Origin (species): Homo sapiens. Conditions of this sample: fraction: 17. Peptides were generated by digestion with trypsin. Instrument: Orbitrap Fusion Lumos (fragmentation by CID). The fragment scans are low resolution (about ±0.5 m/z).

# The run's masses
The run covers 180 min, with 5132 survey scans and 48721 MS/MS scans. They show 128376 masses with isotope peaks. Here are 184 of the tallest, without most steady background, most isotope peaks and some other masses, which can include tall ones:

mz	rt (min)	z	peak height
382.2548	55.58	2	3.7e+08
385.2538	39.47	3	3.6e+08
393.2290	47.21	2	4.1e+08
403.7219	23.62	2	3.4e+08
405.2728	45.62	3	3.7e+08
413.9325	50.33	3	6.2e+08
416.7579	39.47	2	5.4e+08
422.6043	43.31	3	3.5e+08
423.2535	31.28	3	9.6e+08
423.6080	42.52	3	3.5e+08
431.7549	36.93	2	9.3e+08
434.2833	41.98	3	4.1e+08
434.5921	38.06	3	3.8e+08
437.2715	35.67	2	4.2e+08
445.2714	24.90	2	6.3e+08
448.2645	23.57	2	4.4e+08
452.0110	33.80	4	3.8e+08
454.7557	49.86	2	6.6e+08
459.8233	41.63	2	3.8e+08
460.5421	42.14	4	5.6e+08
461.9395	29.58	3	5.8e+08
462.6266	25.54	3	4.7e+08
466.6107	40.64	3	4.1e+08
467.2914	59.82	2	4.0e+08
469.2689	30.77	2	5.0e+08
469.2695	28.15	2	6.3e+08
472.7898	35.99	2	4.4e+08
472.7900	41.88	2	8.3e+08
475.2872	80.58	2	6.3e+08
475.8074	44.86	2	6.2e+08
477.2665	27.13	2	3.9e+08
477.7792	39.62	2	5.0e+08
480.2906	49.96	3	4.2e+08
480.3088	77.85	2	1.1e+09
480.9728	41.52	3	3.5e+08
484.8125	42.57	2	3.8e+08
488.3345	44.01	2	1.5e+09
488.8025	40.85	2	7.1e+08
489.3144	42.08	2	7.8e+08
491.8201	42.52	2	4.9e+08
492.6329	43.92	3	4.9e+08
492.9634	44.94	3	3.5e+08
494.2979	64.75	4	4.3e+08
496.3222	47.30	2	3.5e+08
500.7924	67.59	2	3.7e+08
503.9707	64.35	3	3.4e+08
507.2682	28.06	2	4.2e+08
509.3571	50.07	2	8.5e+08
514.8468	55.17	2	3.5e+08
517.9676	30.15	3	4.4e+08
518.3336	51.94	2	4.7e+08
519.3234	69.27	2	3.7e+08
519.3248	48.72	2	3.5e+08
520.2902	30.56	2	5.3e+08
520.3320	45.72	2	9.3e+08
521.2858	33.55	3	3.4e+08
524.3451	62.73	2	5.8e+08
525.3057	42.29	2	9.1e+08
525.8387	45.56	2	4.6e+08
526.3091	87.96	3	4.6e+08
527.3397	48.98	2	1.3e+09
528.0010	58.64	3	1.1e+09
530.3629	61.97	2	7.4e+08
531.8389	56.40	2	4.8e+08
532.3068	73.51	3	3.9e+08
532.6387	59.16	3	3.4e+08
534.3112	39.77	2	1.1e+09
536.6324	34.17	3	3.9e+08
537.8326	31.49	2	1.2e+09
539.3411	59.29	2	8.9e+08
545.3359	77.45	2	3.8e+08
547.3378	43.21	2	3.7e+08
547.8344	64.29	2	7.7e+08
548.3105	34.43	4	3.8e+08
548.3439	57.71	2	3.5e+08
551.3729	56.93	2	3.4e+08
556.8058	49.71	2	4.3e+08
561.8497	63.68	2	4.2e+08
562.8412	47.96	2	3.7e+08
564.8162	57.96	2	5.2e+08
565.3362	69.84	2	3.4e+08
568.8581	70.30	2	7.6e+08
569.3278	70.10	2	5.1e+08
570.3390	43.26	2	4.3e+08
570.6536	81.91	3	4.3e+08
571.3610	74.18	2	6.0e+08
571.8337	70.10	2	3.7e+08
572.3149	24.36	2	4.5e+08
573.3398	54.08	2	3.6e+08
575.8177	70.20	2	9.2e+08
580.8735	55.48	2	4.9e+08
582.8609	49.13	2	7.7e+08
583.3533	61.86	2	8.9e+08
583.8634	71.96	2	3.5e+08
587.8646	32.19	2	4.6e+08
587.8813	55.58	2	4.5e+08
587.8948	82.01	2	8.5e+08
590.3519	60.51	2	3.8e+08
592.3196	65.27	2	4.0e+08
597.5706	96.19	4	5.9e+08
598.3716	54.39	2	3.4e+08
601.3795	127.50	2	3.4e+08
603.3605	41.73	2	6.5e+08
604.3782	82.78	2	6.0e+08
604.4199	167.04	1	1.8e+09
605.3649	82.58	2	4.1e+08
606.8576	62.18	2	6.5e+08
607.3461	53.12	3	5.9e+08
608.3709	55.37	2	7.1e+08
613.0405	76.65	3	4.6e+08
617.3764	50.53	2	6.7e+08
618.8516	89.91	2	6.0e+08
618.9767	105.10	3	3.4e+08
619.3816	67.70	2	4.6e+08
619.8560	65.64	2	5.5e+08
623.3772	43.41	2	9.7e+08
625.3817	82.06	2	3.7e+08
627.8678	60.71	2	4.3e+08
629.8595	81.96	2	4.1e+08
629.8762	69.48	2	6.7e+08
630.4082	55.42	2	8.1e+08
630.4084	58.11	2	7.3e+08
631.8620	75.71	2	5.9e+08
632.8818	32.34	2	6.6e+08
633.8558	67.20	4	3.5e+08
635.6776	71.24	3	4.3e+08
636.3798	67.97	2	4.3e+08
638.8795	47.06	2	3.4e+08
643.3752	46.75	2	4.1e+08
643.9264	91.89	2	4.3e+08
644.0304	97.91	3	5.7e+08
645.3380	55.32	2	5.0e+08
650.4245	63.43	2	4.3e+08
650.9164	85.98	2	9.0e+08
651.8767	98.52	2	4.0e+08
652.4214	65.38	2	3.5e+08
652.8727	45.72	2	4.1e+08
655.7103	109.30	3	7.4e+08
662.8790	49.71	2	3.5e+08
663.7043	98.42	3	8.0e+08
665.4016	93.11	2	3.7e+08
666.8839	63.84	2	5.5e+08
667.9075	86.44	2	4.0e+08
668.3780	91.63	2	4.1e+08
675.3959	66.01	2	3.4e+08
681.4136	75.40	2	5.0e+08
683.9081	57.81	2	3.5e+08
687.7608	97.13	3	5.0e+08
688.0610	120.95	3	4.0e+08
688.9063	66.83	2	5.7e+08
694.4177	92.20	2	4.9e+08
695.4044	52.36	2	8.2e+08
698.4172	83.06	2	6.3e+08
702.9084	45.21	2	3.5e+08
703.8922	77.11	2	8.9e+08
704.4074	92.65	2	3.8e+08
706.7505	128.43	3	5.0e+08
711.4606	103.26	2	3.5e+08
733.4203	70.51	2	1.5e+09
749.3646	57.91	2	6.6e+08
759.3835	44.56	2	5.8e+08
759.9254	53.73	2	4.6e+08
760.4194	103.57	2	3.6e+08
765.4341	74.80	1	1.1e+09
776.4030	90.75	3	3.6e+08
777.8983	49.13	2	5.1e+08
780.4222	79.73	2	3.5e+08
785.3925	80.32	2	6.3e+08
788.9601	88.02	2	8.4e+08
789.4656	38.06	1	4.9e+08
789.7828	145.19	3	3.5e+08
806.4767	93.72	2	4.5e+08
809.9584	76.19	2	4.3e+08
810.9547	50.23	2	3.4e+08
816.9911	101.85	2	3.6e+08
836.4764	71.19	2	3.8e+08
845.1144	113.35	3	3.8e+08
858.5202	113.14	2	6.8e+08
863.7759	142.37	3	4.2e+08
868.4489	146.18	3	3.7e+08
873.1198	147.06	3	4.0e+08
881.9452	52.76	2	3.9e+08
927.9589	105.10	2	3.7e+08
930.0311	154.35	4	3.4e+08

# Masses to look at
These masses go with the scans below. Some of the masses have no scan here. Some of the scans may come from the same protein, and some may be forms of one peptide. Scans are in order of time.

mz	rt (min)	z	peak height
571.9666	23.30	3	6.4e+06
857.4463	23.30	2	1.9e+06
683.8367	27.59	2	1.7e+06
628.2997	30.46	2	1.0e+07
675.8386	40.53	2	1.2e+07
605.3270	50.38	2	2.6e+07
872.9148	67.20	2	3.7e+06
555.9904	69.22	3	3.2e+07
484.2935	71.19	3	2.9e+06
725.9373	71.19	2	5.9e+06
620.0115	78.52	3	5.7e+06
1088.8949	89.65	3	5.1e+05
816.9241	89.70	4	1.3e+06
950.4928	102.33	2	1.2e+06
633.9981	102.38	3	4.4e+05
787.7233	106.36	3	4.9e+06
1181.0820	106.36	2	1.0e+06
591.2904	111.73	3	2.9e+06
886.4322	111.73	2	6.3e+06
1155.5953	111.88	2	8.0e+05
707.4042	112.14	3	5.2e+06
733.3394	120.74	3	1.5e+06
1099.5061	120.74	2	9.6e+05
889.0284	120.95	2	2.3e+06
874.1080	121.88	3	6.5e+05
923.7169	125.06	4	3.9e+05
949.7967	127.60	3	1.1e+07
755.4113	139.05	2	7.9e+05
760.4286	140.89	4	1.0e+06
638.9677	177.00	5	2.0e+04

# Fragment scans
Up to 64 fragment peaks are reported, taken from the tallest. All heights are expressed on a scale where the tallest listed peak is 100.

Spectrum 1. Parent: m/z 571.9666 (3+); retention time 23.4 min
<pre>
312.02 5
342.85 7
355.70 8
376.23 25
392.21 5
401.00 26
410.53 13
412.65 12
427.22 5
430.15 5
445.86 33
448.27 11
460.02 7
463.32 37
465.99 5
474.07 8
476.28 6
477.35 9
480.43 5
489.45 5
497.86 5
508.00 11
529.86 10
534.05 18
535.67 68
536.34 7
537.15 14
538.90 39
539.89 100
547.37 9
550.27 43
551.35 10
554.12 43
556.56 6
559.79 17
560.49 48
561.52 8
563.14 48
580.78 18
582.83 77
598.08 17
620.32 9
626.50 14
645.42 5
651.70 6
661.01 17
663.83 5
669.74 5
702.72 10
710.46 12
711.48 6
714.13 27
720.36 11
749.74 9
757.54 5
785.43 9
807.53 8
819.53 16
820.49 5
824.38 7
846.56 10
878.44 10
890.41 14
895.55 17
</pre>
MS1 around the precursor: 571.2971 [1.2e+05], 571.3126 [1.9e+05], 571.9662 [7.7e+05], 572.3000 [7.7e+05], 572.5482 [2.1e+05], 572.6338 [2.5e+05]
Top hit: (+229.16)-SQSSTVANC(+57.02)SSK(+229.16), 0.99
From: E3 ubiquitin-protein ligase SH3RF1 (SH3RF1, Q7Z6J0)
Peak identities: b9^2+ 582.83; y3 550.27; y2 463.32; b7^2+ 445.86; y1 376.23; b11-18^2+ 661.01; y6 895.55; b6 819.53; b7 890.41; b10^2+ or y10-18^2+ 626.50; b6^2+ 410.53; y5^2+ 412.65; y4 710.46; y6^2+ 448.27; b5 720.36; y3 isotope 551.35; y4^2+ 355.70; y5 824.38; y4 isotope 711.48; b2-18 427.22; b6 isotope 820.49; y7^2+ 497.86

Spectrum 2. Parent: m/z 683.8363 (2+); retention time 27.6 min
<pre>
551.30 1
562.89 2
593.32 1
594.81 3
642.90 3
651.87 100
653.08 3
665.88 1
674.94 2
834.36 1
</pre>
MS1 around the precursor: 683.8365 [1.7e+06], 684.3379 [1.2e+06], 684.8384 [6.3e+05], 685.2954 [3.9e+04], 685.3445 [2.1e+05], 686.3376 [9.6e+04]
Top hit: (+229.16)-M(+15.99)RPGEATLSC(+57.02), 0.90
From: tRNA (guanine-N(7)-)-methyltransferase non-catalytic subunit WDR4 (WDR4, P57081)
Peak identities: b9^2+ 594.81; prec-18^2+ 674.94

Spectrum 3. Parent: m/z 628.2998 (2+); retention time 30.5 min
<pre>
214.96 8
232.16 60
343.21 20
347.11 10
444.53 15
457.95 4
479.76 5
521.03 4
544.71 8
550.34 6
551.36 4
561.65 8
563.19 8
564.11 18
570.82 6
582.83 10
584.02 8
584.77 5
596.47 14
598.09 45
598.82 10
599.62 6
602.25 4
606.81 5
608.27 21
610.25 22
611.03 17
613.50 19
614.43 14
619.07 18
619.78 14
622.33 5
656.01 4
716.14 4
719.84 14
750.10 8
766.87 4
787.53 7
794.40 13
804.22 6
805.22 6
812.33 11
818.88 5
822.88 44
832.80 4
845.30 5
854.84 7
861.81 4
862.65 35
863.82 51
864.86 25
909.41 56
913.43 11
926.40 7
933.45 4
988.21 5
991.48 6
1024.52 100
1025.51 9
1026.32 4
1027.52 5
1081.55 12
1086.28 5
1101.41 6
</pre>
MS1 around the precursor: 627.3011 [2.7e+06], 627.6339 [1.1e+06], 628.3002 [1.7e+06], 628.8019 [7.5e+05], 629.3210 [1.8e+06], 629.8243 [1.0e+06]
Top hit: (+229.16)-LYC(+57.02)QDDGR, 0.75
From: E3 ubiquitin-protein ligase TRIM7 (TRIM7, Q9C029), if the peptide is right
Peak identities: b6 1024.52; y2 232.16; b5 909.41; b1 343.21; b4 794.40; b7 1081.55; y7 913.43; y3 347.11; b6 isotope 1025.51

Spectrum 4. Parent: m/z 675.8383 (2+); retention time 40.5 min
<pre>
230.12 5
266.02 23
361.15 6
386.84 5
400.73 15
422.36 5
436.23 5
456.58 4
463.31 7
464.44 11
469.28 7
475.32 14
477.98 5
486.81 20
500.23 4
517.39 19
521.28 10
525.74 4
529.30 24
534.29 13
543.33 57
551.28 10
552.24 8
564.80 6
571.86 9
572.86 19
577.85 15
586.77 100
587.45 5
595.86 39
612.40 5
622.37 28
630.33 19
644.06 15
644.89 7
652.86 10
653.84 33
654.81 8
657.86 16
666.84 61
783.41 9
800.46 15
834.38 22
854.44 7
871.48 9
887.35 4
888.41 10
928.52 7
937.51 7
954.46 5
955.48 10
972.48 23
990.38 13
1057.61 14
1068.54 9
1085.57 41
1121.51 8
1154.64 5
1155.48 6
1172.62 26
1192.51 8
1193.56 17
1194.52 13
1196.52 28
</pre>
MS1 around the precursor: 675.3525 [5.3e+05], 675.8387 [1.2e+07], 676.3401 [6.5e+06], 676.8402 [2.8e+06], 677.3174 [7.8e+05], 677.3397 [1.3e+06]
Top hit: (+229.16)-MRPGEATLSC(+57.02), 0.99
From: tRNA (guanine-N(7)-)-methyltransferase non-catalytic subunit WDR4 (WDR4, P57081)
Peak identities: b9^2+ 586.77; prec-18^2+ 666.84; b8^2+ 543.33; b8 1085.57; b9 1172.62; b7 972.48; y2 266.02; y8 834.38; b7^2+ or y9-18^2+ 486.81; b2 517.39; b5^2+ 400.73; b5 800.46; a8 1057.61; y9 990.38; b7-17 955.48; y5 551.28; b5-17 783.41; b6 871.48; b8-17 1068.54; b6-17 854.44; b7-18 954.46; b9-18 1154.64; b6^2+ 436.23; b2-17 500.23

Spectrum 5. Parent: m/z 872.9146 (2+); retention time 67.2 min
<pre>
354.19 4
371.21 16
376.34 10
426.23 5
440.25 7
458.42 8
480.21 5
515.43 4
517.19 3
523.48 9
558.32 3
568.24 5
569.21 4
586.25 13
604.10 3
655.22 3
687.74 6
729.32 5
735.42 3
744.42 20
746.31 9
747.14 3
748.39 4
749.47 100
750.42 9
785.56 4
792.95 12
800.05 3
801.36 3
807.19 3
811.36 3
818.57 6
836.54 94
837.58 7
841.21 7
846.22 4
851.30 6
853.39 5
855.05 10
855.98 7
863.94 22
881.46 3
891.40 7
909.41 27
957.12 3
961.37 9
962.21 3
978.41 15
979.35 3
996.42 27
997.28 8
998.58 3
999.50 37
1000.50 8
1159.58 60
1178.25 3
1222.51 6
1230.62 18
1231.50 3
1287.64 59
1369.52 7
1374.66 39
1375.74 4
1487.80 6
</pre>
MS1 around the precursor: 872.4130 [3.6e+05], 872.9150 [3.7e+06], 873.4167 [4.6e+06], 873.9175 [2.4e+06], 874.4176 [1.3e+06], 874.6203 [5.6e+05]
Top hit: C(+57.02)PLSGAC(+57.02)YSPEFK(+229.16), 0.99
From: Coatomer subunit alpha (COPA, P53621)
Peak identities: y4 749.47; y5 836.54; y7 1159.58; y9 1287.64; y10 1374.66; y6 999.50; b8 909.41; b9 996.42; prec-18^2+ 863.94; y11^2+ 744.42; y8 1230.62; b3 371.21; b9-18 978.41; b6 586.25; y12^2+ 792.95; y1 376.34; y2 523.48; y4 isotope 750.42; b7 746.31; b9 isotope 997.28; y6 isotope 1000.50; b4 458.42; b8-18 891.40; y5 isotope 837.58; b12 1369.52; b4-18 440.25; y5-18 818.57; y11 1487.80; b11 1222.51; b7-17 729.32; b6-18 568.24; b3-17 354.19; y10 isotope 1375.74; a8 881.46; y8 isotope 1231.50; b9-18 isotope 979.35; a6 558.32; b7 isotope 747.14

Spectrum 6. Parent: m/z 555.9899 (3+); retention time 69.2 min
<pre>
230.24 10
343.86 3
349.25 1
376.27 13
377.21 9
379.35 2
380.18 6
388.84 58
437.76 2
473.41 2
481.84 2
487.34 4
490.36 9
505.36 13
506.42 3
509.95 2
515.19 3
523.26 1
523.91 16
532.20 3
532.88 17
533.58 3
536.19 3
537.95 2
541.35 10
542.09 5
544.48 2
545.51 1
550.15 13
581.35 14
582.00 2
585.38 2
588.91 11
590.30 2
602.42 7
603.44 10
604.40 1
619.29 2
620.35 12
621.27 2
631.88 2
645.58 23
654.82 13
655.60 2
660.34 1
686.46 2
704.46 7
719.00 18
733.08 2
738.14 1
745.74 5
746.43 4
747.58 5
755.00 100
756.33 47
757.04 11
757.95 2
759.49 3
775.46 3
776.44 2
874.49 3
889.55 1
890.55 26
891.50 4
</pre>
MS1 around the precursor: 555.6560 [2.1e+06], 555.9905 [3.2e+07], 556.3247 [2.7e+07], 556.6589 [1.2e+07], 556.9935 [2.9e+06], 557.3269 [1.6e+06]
Top hit: (+229.16)-FILTADRDEK(+229.16), 0.99
From: tRNA (guanine-N(7)-)-methyltransferase non-catalytic subunit WDR4 (WDR4, P57081)
Peak identities: b6 890.55; y9^2+ 645.58; b8^2+ 581.35; y1 376.27; y2 505.36; prec-18^3+ 550.15; y3 620.35; y8^2+ 588.91; b3 603.44; b2 490.36; b4 704.46; y3-18 602.42; y2-18 487.34; y2 isotope 506.42; y4-17 759.49; y7^2+ 532.20; b5 775.46; y5-17 874.49; b4-18 686.46; y3 isotope 621.27; y6^2+ 481.84; b3 isotope 604.40

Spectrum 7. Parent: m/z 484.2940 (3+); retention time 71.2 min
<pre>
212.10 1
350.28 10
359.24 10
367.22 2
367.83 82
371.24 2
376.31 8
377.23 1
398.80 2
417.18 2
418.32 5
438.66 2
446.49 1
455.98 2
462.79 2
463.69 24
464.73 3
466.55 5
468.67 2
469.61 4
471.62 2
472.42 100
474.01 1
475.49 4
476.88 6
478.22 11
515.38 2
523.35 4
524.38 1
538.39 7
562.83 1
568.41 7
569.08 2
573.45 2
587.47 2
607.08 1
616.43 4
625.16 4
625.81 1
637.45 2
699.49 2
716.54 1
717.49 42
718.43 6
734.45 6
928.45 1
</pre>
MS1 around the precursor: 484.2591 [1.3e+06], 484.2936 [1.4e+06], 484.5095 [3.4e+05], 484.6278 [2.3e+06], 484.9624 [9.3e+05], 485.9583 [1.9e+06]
Top hit: (+229.16)-TAITTPNFK(+229.16), 0.99
From: Nucleolar and spindle-associated protein 1 (NUSAP1, Q9BXS6)
Peak identities: y4^2+ 367.83; b5 717.49; prec-18^3+ 478.22; b5^2+ or y1-17 359.24; b5-18^2+ 350.28; y1 376.31; b8^2+ 538.39; b5 isotope 718.43; y4 734.45; y5^2+ 418.32; y2 523.35; b4 616.43; y6^2+ 468.67; b7-18^2+ 455.98; b3 515.38; y2 isotope 524.38; y1 isotope 377.23

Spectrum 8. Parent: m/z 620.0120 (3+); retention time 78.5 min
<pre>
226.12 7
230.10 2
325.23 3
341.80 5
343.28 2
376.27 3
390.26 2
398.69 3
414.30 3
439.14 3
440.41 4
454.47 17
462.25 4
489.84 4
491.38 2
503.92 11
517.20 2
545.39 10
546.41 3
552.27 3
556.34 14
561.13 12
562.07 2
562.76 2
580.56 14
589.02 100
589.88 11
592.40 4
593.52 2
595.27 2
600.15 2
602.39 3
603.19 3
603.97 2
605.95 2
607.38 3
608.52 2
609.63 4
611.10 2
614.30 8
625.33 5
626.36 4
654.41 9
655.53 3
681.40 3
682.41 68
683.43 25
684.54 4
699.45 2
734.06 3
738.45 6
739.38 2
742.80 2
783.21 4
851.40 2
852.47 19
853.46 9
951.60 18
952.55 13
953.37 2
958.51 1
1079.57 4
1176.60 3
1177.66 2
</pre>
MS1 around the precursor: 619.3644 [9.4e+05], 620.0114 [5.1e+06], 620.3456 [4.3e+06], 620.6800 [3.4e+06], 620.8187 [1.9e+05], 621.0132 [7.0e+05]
Top hit: (+229.16)-IAMHPQVNIYSVTR, 0.99
From: Fascin (FSCN1, Q16658)
Peak identities: y10^2+ 589.02; b4 682.41; b4 isotope 683.43; y7 852.47; y8 951.60; b6^2+ 454.47; y8 isotope 952.55; b8^2+ 561.13; b7^2+ 503.92; b3 545.39; a4 654.41; y7 isotope 853.46; prec-18^3+ 614.30; y6 738.45; y5 625.33; b4^2+ 341.80; y4 462.25; y9 1079.57; y5-18 607.38; b3 isotope 546.41; b2 414.30; y10 1176.60; b1 343.28; y6 isotope 739.38

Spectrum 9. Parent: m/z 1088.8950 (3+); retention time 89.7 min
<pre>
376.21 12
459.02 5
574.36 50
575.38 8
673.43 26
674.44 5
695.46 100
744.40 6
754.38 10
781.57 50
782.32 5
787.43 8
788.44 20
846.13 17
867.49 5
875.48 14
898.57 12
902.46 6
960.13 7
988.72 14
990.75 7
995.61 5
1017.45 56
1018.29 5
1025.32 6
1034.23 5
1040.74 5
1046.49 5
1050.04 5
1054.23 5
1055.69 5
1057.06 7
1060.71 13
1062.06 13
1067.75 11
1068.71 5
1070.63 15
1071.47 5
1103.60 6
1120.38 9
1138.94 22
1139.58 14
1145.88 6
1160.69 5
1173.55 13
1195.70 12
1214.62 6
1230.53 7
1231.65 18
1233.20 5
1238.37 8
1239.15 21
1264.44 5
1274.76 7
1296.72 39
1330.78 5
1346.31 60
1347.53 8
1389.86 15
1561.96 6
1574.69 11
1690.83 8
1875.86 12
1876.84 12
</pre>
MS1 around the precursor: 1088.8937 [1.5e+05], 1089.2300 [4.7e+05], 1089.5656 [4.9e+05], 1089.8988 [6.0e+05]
Top hit: (+229.16)-SK(+229.16)LESGLTN(+0.98)GDEPMDQDLSDVPTK(+229.16), 0.95
From: Cleavage and polyadenylation specificity factor subunit 2 (CPSF2, Q9P2I0)
Peak identities: b9^2+ 695.46; b21^2+ 1346.31; b15^2+ 1017.45; y3 574.36; b11^2+ 781.57; b20^2+ 1296.72; y4 673.43; b17^2+ 1138.94; b19^2+ 1239.15; y5 788.44; y9 1231.65; b12^2+ 846.13; b9 1389.86; y7 988.72; y6 875.48; b6 1060.71; y15 1875.86; y1 376.21; b4-18 898.57; b18^2+ 1195.70; y15 isotope 1876.84; y12 1574.69; b3 787.43; b12 1690.83; y3 isotope 575.38; b14^2+ 960.13; b8 1274.76; b11 1561.96; y9-17 1214.62; y8 1103.60; y17^2+ 1046.49; b4^2+ 459.02

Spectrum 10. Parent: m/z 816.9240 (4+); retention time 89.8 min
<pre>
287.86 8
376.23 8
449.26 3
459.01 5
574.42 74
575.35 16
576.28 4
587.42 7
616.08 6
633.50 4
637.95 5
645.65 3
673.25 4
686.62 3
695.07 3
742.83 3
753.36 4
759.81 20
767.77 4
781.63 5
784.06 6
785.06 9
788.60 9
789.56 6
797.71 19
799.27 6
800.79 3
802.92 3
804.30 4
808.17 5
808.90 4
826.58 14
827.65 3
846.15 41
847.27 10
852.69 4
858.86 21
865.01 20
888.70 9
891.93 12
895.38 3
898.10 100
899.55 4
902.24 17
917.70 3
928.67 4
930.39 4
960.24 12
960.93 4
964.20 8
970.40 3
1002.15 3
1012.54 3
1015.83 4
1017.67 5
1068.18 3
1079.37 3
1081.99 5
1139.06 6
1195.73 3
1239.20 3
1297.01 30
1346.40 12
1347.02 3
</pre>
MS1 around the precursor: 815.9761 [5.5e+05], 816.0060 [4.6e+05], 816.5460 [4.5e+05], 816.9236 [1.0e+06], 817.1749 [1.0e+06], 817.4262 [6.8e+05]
The same neutral mass as scan 9, at another charge and at about the same time. Shared peaks include scan 9's b17^2+, b18^2+, b19^2+, b20^2+, b21^2+, y1, y3 and y5.
Top hit: (+229.16)-SK(+229.16)LESGLTN(+0.98)GDEPMDQDLSDVPTK(+229.16), 0.90
From: Cleavage and polyadenylation specificity factor subunit 2 (CPSF2, Q9P2I0)
Peak identities: y3 574.42; b12^2+ 846.15; b20^2+ 1297.01; y3 isotope 575.35; b21^2+ 1346.40; b14^2+ 960.24; a4 888.70; y5 788.60; y3^2+ 287.86; y1 376.23; b7^2+ 587.42; b17^2+ 1139.06; b15^2+ 1017.67; b8^2+ 637.95; y13^2+ 852.69; b4-17 899.55; b19^2+ 1239.20; b18^2+ 1195.73

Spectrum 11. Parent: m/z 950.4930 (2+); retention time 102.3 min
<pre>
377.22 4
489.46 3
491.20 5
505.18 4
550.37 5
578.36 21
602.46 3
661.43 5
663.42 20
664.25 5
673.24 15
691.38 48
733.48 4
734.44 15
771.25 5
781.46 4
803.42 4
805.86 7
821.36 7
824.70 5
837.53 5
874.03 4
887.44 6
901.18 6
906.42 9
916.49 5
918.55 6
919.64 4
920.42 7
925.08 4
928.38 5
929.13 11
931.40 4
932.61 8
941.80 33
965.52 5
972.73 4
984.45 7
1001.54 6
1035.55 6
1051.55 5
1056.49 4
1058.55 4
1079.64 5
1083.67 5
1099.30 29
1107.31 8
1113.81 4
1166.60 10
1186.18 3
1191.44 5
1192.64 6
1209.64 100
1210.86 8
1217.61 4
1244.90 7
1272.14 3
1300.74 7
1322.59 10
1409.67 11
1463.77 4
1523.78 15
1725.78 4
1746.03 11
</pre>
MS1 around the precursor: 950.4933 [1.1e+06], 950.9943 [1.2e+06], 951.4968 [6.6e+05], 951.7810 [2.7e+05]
Top hit: (+229.16)-FNSLPQYSPVTFDR, 0.99
From: HMG box transcription factor BBX (BBX, Q8WY36)
Peak identities: y10 1209.64; b4 691.38; prec-18^2+ 941.80; b3 578.36; a4 663.42; y13 1523.78; b4-18 673.24; y6 734.44; y12 1409.67; b8 1166.60; y11 1322.59; y8 984.45; y7 821.36; y10-17 1192.64; a7 1051.55; b6 916.49; b2 491.20; b7 1079.64; a3 550.37; b13 1725.78; b1 377.22; b11 1463.77; y7-18 803.42

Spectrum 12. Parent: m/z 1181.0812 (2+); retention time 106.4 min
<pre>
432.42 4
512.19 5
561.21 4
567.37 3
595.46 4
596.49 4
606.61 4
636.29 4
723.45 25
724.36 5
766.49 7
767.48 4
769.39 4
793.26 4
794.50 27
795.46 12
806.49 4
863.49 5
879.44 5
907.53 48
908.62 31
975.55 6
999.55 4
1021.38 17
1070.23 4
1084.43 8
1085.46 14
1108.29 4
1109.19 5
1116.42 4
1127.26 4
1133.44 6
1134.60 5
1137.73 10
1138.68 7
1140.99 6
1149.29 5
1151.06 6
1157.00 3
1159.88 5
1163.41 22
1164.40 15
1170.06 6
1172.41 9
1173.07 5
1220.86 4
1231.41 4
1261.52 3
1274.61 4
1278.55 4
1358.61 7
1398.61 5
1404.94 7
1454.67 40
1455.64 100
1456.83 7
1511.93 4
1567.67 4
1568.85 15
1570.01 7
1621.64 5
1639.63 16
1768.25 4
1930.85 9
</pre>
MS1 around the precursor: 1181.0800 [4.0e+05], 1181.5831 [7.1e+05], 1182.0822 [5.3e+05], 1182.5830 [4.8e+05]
Top hit: (+229.16)-TTYQALPC(+57.02)LPSMYGYPNR, 0.99
From: Coatomer subunit alpha (COPA, P53621)
Peak identities: b6 907.53; y12 1454.67; b6 isotope 908.62; b5 794.50; b4 723.45; b5 isotope 795.46; prec-18^2+ 1172.41; y9 1084.43; a5 766.49; y14-17 1621.64; b4 isotope 724.36; a6 879.44; y13 1567.67; b2 432.42; b3 595.46; y6 769.39; a3 567.37

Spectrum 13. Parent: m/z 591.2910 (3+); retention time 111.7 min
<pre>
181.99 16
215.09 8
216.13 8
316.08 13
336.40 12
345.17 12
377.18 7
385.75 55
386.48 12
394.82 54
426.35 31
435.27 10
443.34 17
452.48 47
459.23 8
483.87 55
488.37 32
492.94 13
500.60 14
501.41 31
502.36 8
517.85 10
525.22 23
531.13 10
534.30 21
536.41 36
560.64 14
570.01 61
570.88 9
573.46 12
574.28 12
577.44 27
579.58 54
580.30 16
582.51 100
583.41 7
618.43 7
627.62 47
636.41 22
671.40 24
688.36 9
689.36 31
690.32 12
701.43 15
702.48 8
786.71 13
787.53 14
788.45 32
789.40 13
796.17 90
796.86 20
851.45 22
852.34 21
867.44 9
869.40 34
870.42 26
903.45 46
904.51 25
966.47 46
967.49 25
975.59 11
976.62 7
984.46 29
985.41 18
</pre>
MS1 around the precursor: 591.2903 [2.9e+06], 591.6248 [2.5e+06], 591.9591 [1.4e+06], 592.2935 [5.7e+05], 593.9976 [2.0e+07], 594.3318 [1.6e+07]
Top hit: (+229.16)-ASAETVDPASLW(+3.99)EY, 0.85
From: Fascin (FSCN1, Q16658)
Peak identities: b13^2+ 796.17; b10^2+ 579.58; b11-18^2+ 627.62; b7^2+ 452.48; b7 903.45; b9^2+ 536.41; y7 869.40; b6 788.45; b5 689.36; y8 984.46; b7 isotope 904.51; b5-18 671.40; y7-18 851.45; b11^2+ 636.41; y8 isotope 985.41; b7-18^2+ 443.34; y1 181.99; y5 701.43; b6 isotope 789.40; b5 isotope 690.32; y5 isotope 702.48; b3 459.23

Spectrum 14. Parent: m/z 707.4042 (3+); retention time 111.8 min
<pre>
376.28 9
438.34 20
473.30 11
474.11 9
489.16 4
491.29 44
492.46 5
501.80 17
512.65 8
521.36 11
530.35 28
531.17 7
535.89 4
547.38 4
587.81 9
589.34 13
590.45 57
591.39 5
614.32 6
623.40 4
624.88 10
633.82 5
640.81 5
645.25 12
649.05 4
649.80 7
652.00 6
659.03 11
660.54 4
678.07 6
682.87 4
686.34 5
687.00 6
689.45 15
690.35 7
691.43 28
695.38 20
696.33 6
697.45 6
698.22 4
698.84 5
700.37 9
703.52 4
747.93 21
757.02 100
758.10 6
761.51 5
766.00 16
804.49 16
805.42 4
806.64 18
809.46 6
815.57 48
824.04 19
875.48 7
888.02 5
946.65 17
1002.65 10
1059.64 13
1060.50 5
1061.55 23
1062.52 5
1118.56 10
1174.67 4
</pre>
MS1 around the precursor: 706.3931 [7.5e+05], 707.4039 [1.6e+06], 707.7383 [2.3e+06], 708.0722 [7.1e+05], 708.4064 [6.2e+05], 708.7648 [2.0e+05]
Top hit: unassigned

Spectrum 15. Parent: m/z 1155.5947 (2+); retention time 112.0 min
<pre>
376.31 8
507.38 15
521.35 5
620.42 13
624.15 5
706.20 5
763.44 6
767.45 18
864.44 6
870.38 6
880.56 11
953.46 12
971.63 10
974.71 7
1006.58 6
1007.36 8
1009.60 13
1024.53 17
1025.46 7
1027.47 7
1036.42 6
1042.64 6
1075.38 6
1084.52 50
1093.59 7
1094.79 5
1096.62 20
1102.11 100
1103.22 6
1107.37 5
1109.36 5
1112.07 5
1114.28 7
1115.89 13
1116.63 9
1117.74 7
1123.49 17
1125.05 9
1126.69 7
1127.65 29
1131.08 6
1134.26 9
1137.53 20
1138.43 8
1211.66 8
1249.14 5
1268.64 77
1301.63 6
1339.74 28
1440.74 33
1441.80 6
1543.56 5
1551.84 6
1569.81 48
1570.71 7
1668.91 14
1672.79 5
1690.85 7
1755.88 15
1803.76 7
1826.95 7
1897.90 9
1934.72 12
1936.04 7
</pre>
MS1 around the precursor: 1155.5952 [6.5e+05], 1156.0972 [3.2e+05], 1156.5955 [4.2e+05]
Top hit: NGQLAASVETAGDSELFLMK(+229.16), 0.99
From: Fascin (FSCN1, Q16658)
Peak identities: y9 1268.64; y12 1569.81; y11 1440.74; y10 1339.74; y7 1096.62; y4 767.45; b11-18 1024.53; y14 1755.88; y2 507.38; y13 1668.91; y3 620.42; y6 1009.60; b10-18 953.46; y5 880.56; b10 971.63; y16 1897.90; y1 376.31; y8 1211.66; b18 1803.76; y15 1826.95; y12 isotope 1570.71; b17 1690.85; y11 isotope 1441.80; b9 870.38; b11 1042.64; b14 1301.63; y12-18 1551.84; b17-18 1672.79

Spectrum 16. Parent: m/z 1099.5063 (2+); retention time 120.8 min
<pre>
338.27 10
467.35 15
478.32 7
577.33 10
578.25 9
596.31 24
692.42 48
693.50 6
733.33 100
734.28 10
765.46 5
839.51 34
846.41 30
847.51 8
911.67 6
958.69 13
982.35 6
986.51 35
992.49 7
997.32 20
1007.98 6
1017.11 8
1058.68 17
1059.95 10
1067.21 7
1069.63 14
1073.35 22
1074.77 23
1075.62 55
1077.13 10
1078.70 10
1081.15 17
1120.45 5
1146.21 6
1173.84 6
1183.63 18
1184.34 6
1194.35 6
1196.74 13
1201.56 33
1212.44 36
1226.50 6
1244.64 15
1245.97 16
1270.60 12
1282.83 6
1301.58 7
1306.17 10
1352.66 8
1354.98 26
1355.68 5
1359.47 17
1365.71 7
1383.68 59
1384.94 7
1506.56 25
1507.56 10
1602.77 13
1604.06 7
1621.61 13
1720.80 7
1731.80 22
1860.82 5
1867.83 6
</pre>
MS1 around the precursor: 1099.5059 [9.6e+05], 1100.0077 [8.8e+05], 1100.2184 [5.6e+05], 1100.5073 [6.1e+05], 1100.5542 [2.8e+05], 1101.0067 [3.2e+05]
Top hit: (+229.16)-TFVDFFSQC(+47.98)LHEEYR, 0.90
From: Very-long-chain 3-oxoacyl-CoA reductase (HSD17B12, Q53GQ0)
Peak identities: y5 733.33; b4 692.42; y9 1212.44; b6 986.51; b5 839.51; b8 1201.56; y6 846.41; y11 1506.56; y4 596.31; b12 1731.80; y7 997.32; b8-18 1183.63; y10 1359.47; y3 467.35; b11 1602.77; y12 1621.61; y2 338.27; b3 577.33; y11 isotope 1507.56; y5 isotope 734.28; b9 1352.66; y6 isotope 847.51; y13 1720.80; b2 478.32; y9-18 1194.35; y14 1867.83; b4 isotope 693.50; b13 1860.82

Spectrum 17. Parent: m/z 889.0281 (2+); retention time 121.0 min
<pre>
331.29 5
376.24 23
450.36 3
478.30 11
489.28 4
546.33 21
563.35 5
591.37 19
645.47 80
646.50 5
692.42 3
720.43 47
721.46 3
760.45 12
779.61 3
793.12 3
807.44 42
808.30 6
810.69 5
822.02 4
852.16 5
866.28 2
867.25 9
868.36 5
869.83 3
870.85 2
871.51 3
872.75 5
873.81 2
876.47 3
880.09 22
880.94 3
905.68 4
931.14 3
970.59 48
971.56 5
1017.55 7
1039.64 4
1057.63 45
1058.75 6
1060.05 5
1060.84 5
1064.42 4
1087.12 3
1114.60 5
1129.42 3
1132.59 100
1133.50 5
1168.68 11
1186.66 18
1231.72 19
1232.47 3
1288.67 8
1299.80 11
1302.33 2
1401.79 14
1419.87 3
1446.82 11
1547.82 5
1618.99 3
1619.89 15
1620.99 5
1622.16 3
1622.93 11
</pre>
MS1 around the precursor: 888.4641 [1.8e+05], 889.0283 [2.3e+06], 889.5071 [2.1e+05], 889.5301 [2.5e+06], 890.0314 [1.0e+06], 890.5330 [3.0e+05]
Top hit: (+229.16)-TFLESPLDVGIK(+229.16), 0.99
From: Rap guanine nucleotide exchange factor 6 (RAPGEF6, Q8TEU7)
Peak identities: b8 1132.59; y4 645.47; y7 970.59; b4 720.43; y8 1057.63; b5 807.44; y1 376.24; prec-18^2+ 880.09; y3 546.33; b9 1231.72; b3 591.37; y9 1186.66; b11 1401.79; y5 760.45; y11 1446.82; b2 478.30; y9-18 1168.68; y10 1299.80; b10 1288.67; b7 1017.55; y8 isotope 1058.75; b5 isotope 808.30; a3 563.35; b8 isotope 1133.50; b8-18 1114.60; b1 331.29; y4 isotope 646.50; y7 isotope 971.56; y8-18 1039.64; y2 489.28; b4 isotope 721.46; a4 692.42; a2 450.36; a6 876.47

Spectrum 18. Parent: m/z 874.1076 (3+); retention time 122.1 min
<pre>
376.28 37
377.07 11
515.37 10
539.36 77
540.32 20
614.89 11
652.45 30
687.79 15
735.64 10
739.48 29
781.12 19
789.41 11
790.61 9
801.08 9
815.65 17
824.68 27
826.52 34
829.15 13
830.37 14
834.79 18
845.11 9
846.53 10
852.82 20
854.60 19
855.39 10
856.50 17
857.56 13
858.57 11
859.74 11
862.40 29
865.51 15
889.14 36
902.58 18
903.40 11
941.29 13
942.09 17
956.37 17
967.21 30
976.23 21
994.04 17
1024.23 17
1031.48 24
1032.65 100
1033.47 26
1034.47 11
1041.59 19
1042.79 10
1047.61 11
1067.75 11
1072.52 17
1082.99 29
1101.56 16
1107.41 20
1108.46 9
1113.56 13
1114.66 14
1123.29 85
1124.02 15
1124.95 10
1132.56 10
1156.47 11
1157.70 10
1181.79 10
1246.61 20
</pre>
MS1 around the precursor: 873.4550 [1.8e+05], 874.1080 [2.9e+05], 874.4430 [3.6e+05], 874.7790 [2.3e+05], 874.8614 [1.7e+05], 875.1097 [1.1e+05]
Top hit: (+229.16)-GNWAMLEGSAGADASFSSLYK(+229.16), 0.90
From: tRNA (guanine-N(7)-)-methyltransferase non-catalytic subunit WDR4 (WDR4, P57081)
Peak identities: b19-18^2+ 1032.65; b20^2+ 1123.29; y2 539.36; y1 376.28; b16-18^2+ 889.14; y5 826.52; y3 652.45; y4 739.48; b15^2+ 824.68; b7 1031.48; b10 or y9 1246.61; y2 isotope 540.32; b14^2+ 781.12; b19^2+ 1041.59; b6 902.58; y11^2+ or b12^2+ 687.79; b5 789.41; b6 isotope 903.40

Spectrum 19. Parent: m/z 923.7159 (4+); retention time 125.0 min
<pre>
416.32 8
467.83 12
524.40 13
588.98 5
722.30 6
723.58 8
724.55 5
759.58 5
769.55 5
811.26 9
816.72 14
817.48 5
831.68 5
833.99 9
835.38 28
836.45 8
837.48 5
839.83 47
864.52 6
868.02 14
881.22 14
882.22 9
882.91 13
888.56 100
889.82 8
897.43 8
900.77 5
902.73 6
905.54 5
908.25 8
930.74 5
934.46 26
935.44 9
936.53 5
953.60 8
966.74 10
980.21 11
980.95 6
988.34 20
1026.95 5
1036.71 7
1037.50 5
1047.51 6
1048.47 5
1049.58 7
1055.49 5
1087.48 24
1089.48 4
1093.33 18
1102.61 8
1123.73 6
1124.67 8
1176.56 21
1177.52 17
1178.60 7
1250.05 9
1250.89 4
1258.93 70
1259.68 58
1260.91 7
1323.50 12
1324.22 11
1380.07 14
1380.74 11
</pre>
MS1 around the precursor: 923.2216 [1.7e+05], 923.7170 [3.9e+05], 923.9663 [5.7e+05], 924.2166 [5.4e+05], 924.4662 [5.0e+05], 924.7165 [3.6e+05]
Top hit: (+229.16)-GC(+57.02)DC(+57.02)LVLEPSEMIVVENAK(+229.16)DNEDSILQR, 0.99
From: Rap guanine nucleotide exchange factor 6 (RAPGEF6, Q8TEU7)
Peak identities: y20^2+ 1258.93; y20^3+ 839.83; b5 835.38; b6 934.46; b8 1176.56; y17-18^2+ 1093.33; b8 isotope 1177.52; y12^2+ 816.72; y13^2+ 881.22; y22^2+ 1380.07; b7^2+ 524.40; y21^2+ 1323.50; b6^2+ 467.83; y15^2+ 980.21; b15^2+ 966.74; b6 isotope 935.44; b5 isotope 836.45; y3 416.32; y16^2+ 1036.71; b4 722.30; b7 1047.51; b18^2+ 1123.73; y14^2+ 930.74; y11^2+ 759.58; y9 1089.48

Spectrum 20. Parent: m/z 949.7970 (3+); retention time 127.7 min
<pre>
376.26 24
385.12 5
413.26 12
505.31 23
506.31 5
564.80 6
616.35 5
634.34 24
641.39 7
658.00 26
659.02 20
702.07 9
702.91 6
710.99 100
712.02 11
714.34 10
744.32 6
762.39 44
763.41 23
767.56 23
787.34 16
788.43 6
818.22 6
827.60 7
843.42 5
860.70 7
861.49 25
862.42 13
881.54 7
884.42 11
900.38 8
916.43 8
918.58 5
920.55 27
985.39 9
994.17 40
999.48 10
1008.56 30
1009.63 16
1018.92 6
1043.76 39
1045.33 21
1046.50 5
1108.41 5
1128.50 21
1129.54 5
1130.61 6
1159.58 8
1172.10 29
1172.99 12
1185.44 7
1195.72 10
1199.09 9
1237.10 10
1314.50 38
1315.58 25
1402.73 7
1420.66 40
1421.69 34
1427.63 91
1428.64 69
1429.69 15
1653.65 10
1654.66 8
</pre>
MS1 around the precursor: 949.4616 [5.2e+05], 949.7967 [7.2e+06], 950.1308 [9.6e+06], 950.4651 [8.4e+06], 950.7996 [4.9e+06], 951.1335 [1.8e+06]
Top hit: (+229.16)-YTFNEDEGELPEWFVQEEK(+229.16), 0.99
From: pre-rRNA 2'-O-ribose RNA methyltransferase FTSJ3 (FTSJ3, Q8IY81)
Peak identities: y9^2+ 710.99; b10 1427.63; b10 isotope 1428.64; y4 762.39; b14^2+ 994.17; y9 1420.66; b15^2+ 1043.76; b9 1314.50; y9 isotope 1421.69; y6 1008.56; b17^2+ 1172.10; b13^2+ 920.55; b9^2+ 658.00; y5 861.49; b9 isotope 1315.58; y1 376.26; y3 634.34; y4 isotope 763.41; y2 505.31; y10^2+ 767.56; b7 1128.50; y6 isotope 1009.63; y5 isotope 862.42; b5 884.42; b12 1653.65; b6 999.48; b10^2+ 714.34; y9-18^2+ 702.07; b14-18^2+ or b14-17^2+ 985.39; b12 isotope 1654.66; y13-17^2+ or y13-18^2+ 916.43; b12^2+ 827.60; b3 641.39; b8 1185.44; y9-18 1402.73; y12^2+ 860.70; y4-18 744.32; b7^2+ 564.80; y2 isotope 506.31; b7 isotope 1129.54; y5-18 843.42; y3-18 616.35

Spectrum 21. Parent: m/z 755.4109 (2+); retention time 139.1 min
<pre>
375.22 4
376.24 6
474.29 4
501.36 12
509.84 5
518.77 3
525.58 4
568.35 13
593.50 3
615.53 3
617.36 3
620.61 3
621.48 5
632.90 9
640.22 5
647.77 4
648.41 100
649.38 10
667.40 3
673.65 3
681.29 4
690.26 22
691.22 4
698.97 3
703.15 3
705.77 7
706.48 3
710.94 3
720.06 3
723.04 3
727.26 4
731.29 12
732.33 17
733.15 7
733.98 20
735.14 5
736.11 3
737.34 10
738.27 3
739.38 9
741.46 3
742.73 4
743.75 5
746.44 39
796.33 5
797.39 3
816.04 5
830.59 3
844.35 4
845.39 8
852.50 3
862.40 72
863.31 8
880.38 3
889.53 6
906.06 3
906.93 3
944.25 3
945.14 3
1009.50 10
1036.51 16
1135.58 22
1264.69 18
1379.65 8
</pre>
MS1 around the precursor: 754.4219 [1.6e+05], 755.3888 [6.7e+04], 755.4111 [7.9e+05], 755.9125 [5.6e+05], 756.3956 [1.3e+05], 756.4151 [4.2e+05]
Top hit: (+229.16)-TGLFPGSFVENI, 0.99
From: E3 ubiquitin-protein ligase SH3RF1 (SH3RF1, Q7Z6J0)
Peak identities: b4 648.41; y8 862.40; prec-18^2+ 746.44; b9 1135.58; y6-18 690.26; b10 1264.69; b8 1036.51; b3 501.36; y9 1009.50; b4 isotope 649.38; y8-17 845.39; y8 isotope 863.31; b7 889.53; y8-18 844.35; y6-18 isotope 691.22; y3 375.22; y4 474.29

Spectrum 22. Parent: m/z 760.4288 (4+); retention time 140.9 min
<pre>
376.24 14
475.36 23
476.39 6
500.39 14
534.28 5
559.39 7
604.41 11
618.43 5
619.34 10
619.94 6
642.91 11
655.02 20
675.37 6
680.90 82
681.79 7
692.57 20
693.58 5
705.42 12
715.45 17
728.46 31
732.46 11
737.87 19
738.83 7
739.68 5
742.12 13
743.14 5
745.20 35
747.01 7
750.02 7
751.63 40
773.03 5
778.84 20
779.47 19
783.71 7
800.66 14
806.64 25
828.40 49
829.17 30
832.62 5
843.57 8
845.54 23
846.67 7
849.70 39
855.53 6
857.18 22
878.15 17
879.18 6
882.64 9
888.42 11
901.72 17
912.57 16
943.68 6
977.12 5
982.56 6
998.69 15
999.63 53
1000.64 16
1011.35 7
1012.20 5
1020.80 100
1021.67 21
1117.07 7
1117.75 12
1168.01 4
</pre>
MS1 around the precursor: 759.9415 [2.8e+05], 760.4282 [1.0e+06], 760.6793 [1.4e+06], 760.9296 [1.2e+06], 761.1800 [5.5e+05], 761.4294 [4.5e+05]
Top hit: none found

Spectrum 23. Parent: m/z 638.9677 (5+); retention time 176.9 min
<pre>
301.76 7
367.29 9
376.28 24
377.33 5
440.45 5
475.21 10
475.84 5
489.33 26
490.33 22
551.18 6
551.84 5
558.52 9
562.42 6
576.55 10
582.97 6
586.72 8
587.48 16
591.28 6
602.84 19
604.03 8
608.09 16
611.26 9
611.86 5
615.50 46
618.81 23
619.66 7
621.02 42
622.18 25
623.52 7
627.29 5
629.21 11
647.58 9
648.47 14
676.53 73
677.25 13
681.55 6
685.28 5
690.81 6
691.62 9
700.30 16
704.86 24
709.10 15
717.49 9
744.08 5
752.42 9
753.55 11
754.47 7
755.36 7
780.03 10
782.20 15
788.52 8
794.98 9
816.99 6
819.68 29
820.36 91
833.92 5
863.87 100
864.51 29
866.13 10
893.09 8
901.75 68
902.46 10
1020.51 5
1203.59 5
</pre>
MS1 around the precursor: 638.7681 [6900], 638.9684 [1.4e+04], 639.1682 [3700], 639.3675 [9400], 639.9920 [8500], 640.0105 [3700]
Top hit: no confident match

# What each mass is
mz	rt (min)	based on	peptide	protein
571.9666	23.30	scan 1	(+229.16)-SQSSTVANC(+57.02)SSK(+229.16)	SH3RF1
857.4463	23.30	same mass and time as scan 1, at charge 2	(+229.16)-SQSSTVANC(+57.02)SSK(+229.16)	SH3RF1
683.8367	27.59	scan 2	(+229.16)-M(+15.99)RPGEATLSC(+57.02)	WDR4
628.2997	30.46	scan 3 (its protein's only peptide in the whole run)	(+229.16)-LYC(+57.02)QDDGR (uncertain)	TRIM7, if the peptide is right (rests on one peptide)
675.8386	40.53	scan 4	(+229.16)-MRPGEATLSC(+57.02)	WDR4
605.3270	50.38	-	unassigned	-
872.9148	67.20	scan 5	C(+57.02)PLSGAC(+57.02)YSPEFK(+229.16)	COPA
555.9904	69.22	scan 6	(+229.16)-FILTADRDEK(+229.16)	WDR4
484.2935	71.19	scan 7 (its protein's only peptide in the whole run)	(+229.16)-TAITTPNFK(+229.16)	NUSAP1 (rests on one peptide)
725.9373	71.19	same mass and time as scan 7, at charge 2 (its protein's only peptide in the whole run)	(+229.16)-TAITTPNFK(+229.16)	NUSAP1 (rests on one peptide)
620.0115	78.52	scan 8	(+229.16)-IAMHPQVNIYSVTR	FSCN1
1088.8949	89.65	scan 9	(+229.16)-SK(+229.16)LESGLTN(+0.98)GDEPMDQDLSDVPTK(+229.16)	CPSF2
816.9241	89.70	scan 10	(+229.16)-SK(+229.16)LESGLTN(+0.98)GDEPMDQDLSDVPTK(+229.16)	CPSF2
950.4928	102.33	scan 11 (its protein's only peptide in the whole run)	(+229.16)-FNSLPQYSPVTFDR	BBX (rests on one peptide)
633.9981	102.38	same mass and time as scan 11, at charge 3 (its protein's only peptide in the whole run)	(+229.16)-FNSLPQYSPVTFDR	BBX (rests on one peptide)
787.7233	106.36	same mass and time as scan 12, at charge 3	(+229.16)-TTYQALPC(+57.02)LPSMYGYPNR	COPA
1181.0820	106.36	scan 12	(+229.16)-TTYQALPC(+57.02)LPSMYGYPNR	COPA
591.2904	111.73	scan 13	(+229.16)-ASAETVDPASLW(+3.99)EY	FSCN1
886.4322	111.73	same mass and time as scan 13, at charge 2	(+229.16)-ASAETVDPASLW(+3.99)EY	FSCN1
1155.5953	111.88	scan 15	NGQLAASVETAGDSELFLMK(+229.16)	FSCN1
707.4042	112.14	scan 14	unassigned	-
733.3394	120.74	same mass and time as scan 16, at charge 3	(+229.16)-TFVDFFSQC(+47.98)LHEEYR	HSD17B12
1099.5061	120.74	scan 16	(+229.16)-TFVDFFSQC(+47.98)LHEEYR	HSD17B12
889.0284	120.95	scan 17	(+229.16)-TFLESPLDVGIK(+229.16)	RAPGEF6
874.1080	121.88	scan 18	(+229.16)-GNWAMLEGSAGADASFSSLYK(+229.16)	WDR4
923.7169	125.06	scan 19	(+229.16)-GC(+57.02)DC(+57.02)LVLEPSEMIVVENAK(+229.16)DNEDSILQR	RAPGEF6
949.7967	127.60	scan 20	(+229.16)-YTFNEDEGELPEWFVQEEK(+229.16)	FTSJ3
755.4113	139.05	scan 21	(+229.16)-TGLFPGSFVENI	SH3RF1
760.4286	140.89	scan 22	unassigned	-
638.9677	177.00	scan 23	unassigned	-

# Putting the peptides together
- Scans 1 and 21: 2 peptides of E3 ubiquitin-protein ligase SH3RF1 (SH3RF1, Q7Z6J0). These scans cover residues 99-110 and 877-888 of its 888 residues.
- Scans 2, 4, 6 and 18: 3 peptides of tRNA (guanine-N(7)-)-methyltransferase non-catalytic subunit WDR4 (WDR4, P57081). These scans cover residues 159-168, 342-362 and 403-412 of its 412 residues.
- Scans 5 and 12: 2 peptides of Coatomer subunit alpha (COPA, P53621). These scans cover residues 968-985 and 1185-1197 of its 1224 residues.
- Scans 8, 13 and 15: 3 peptides of Fascin (FSCN1, Q16658). These scans cover residues 136-149, 360-379 and 480-493 of its 493 residues.
- Scans 17 and 19: 2 peptides of Rap guanine nucleotide exchange factor 6 (RAPGEF6, Q8TEU7). These scans cover residues 104-131 and 449-460 of its 1601 residues.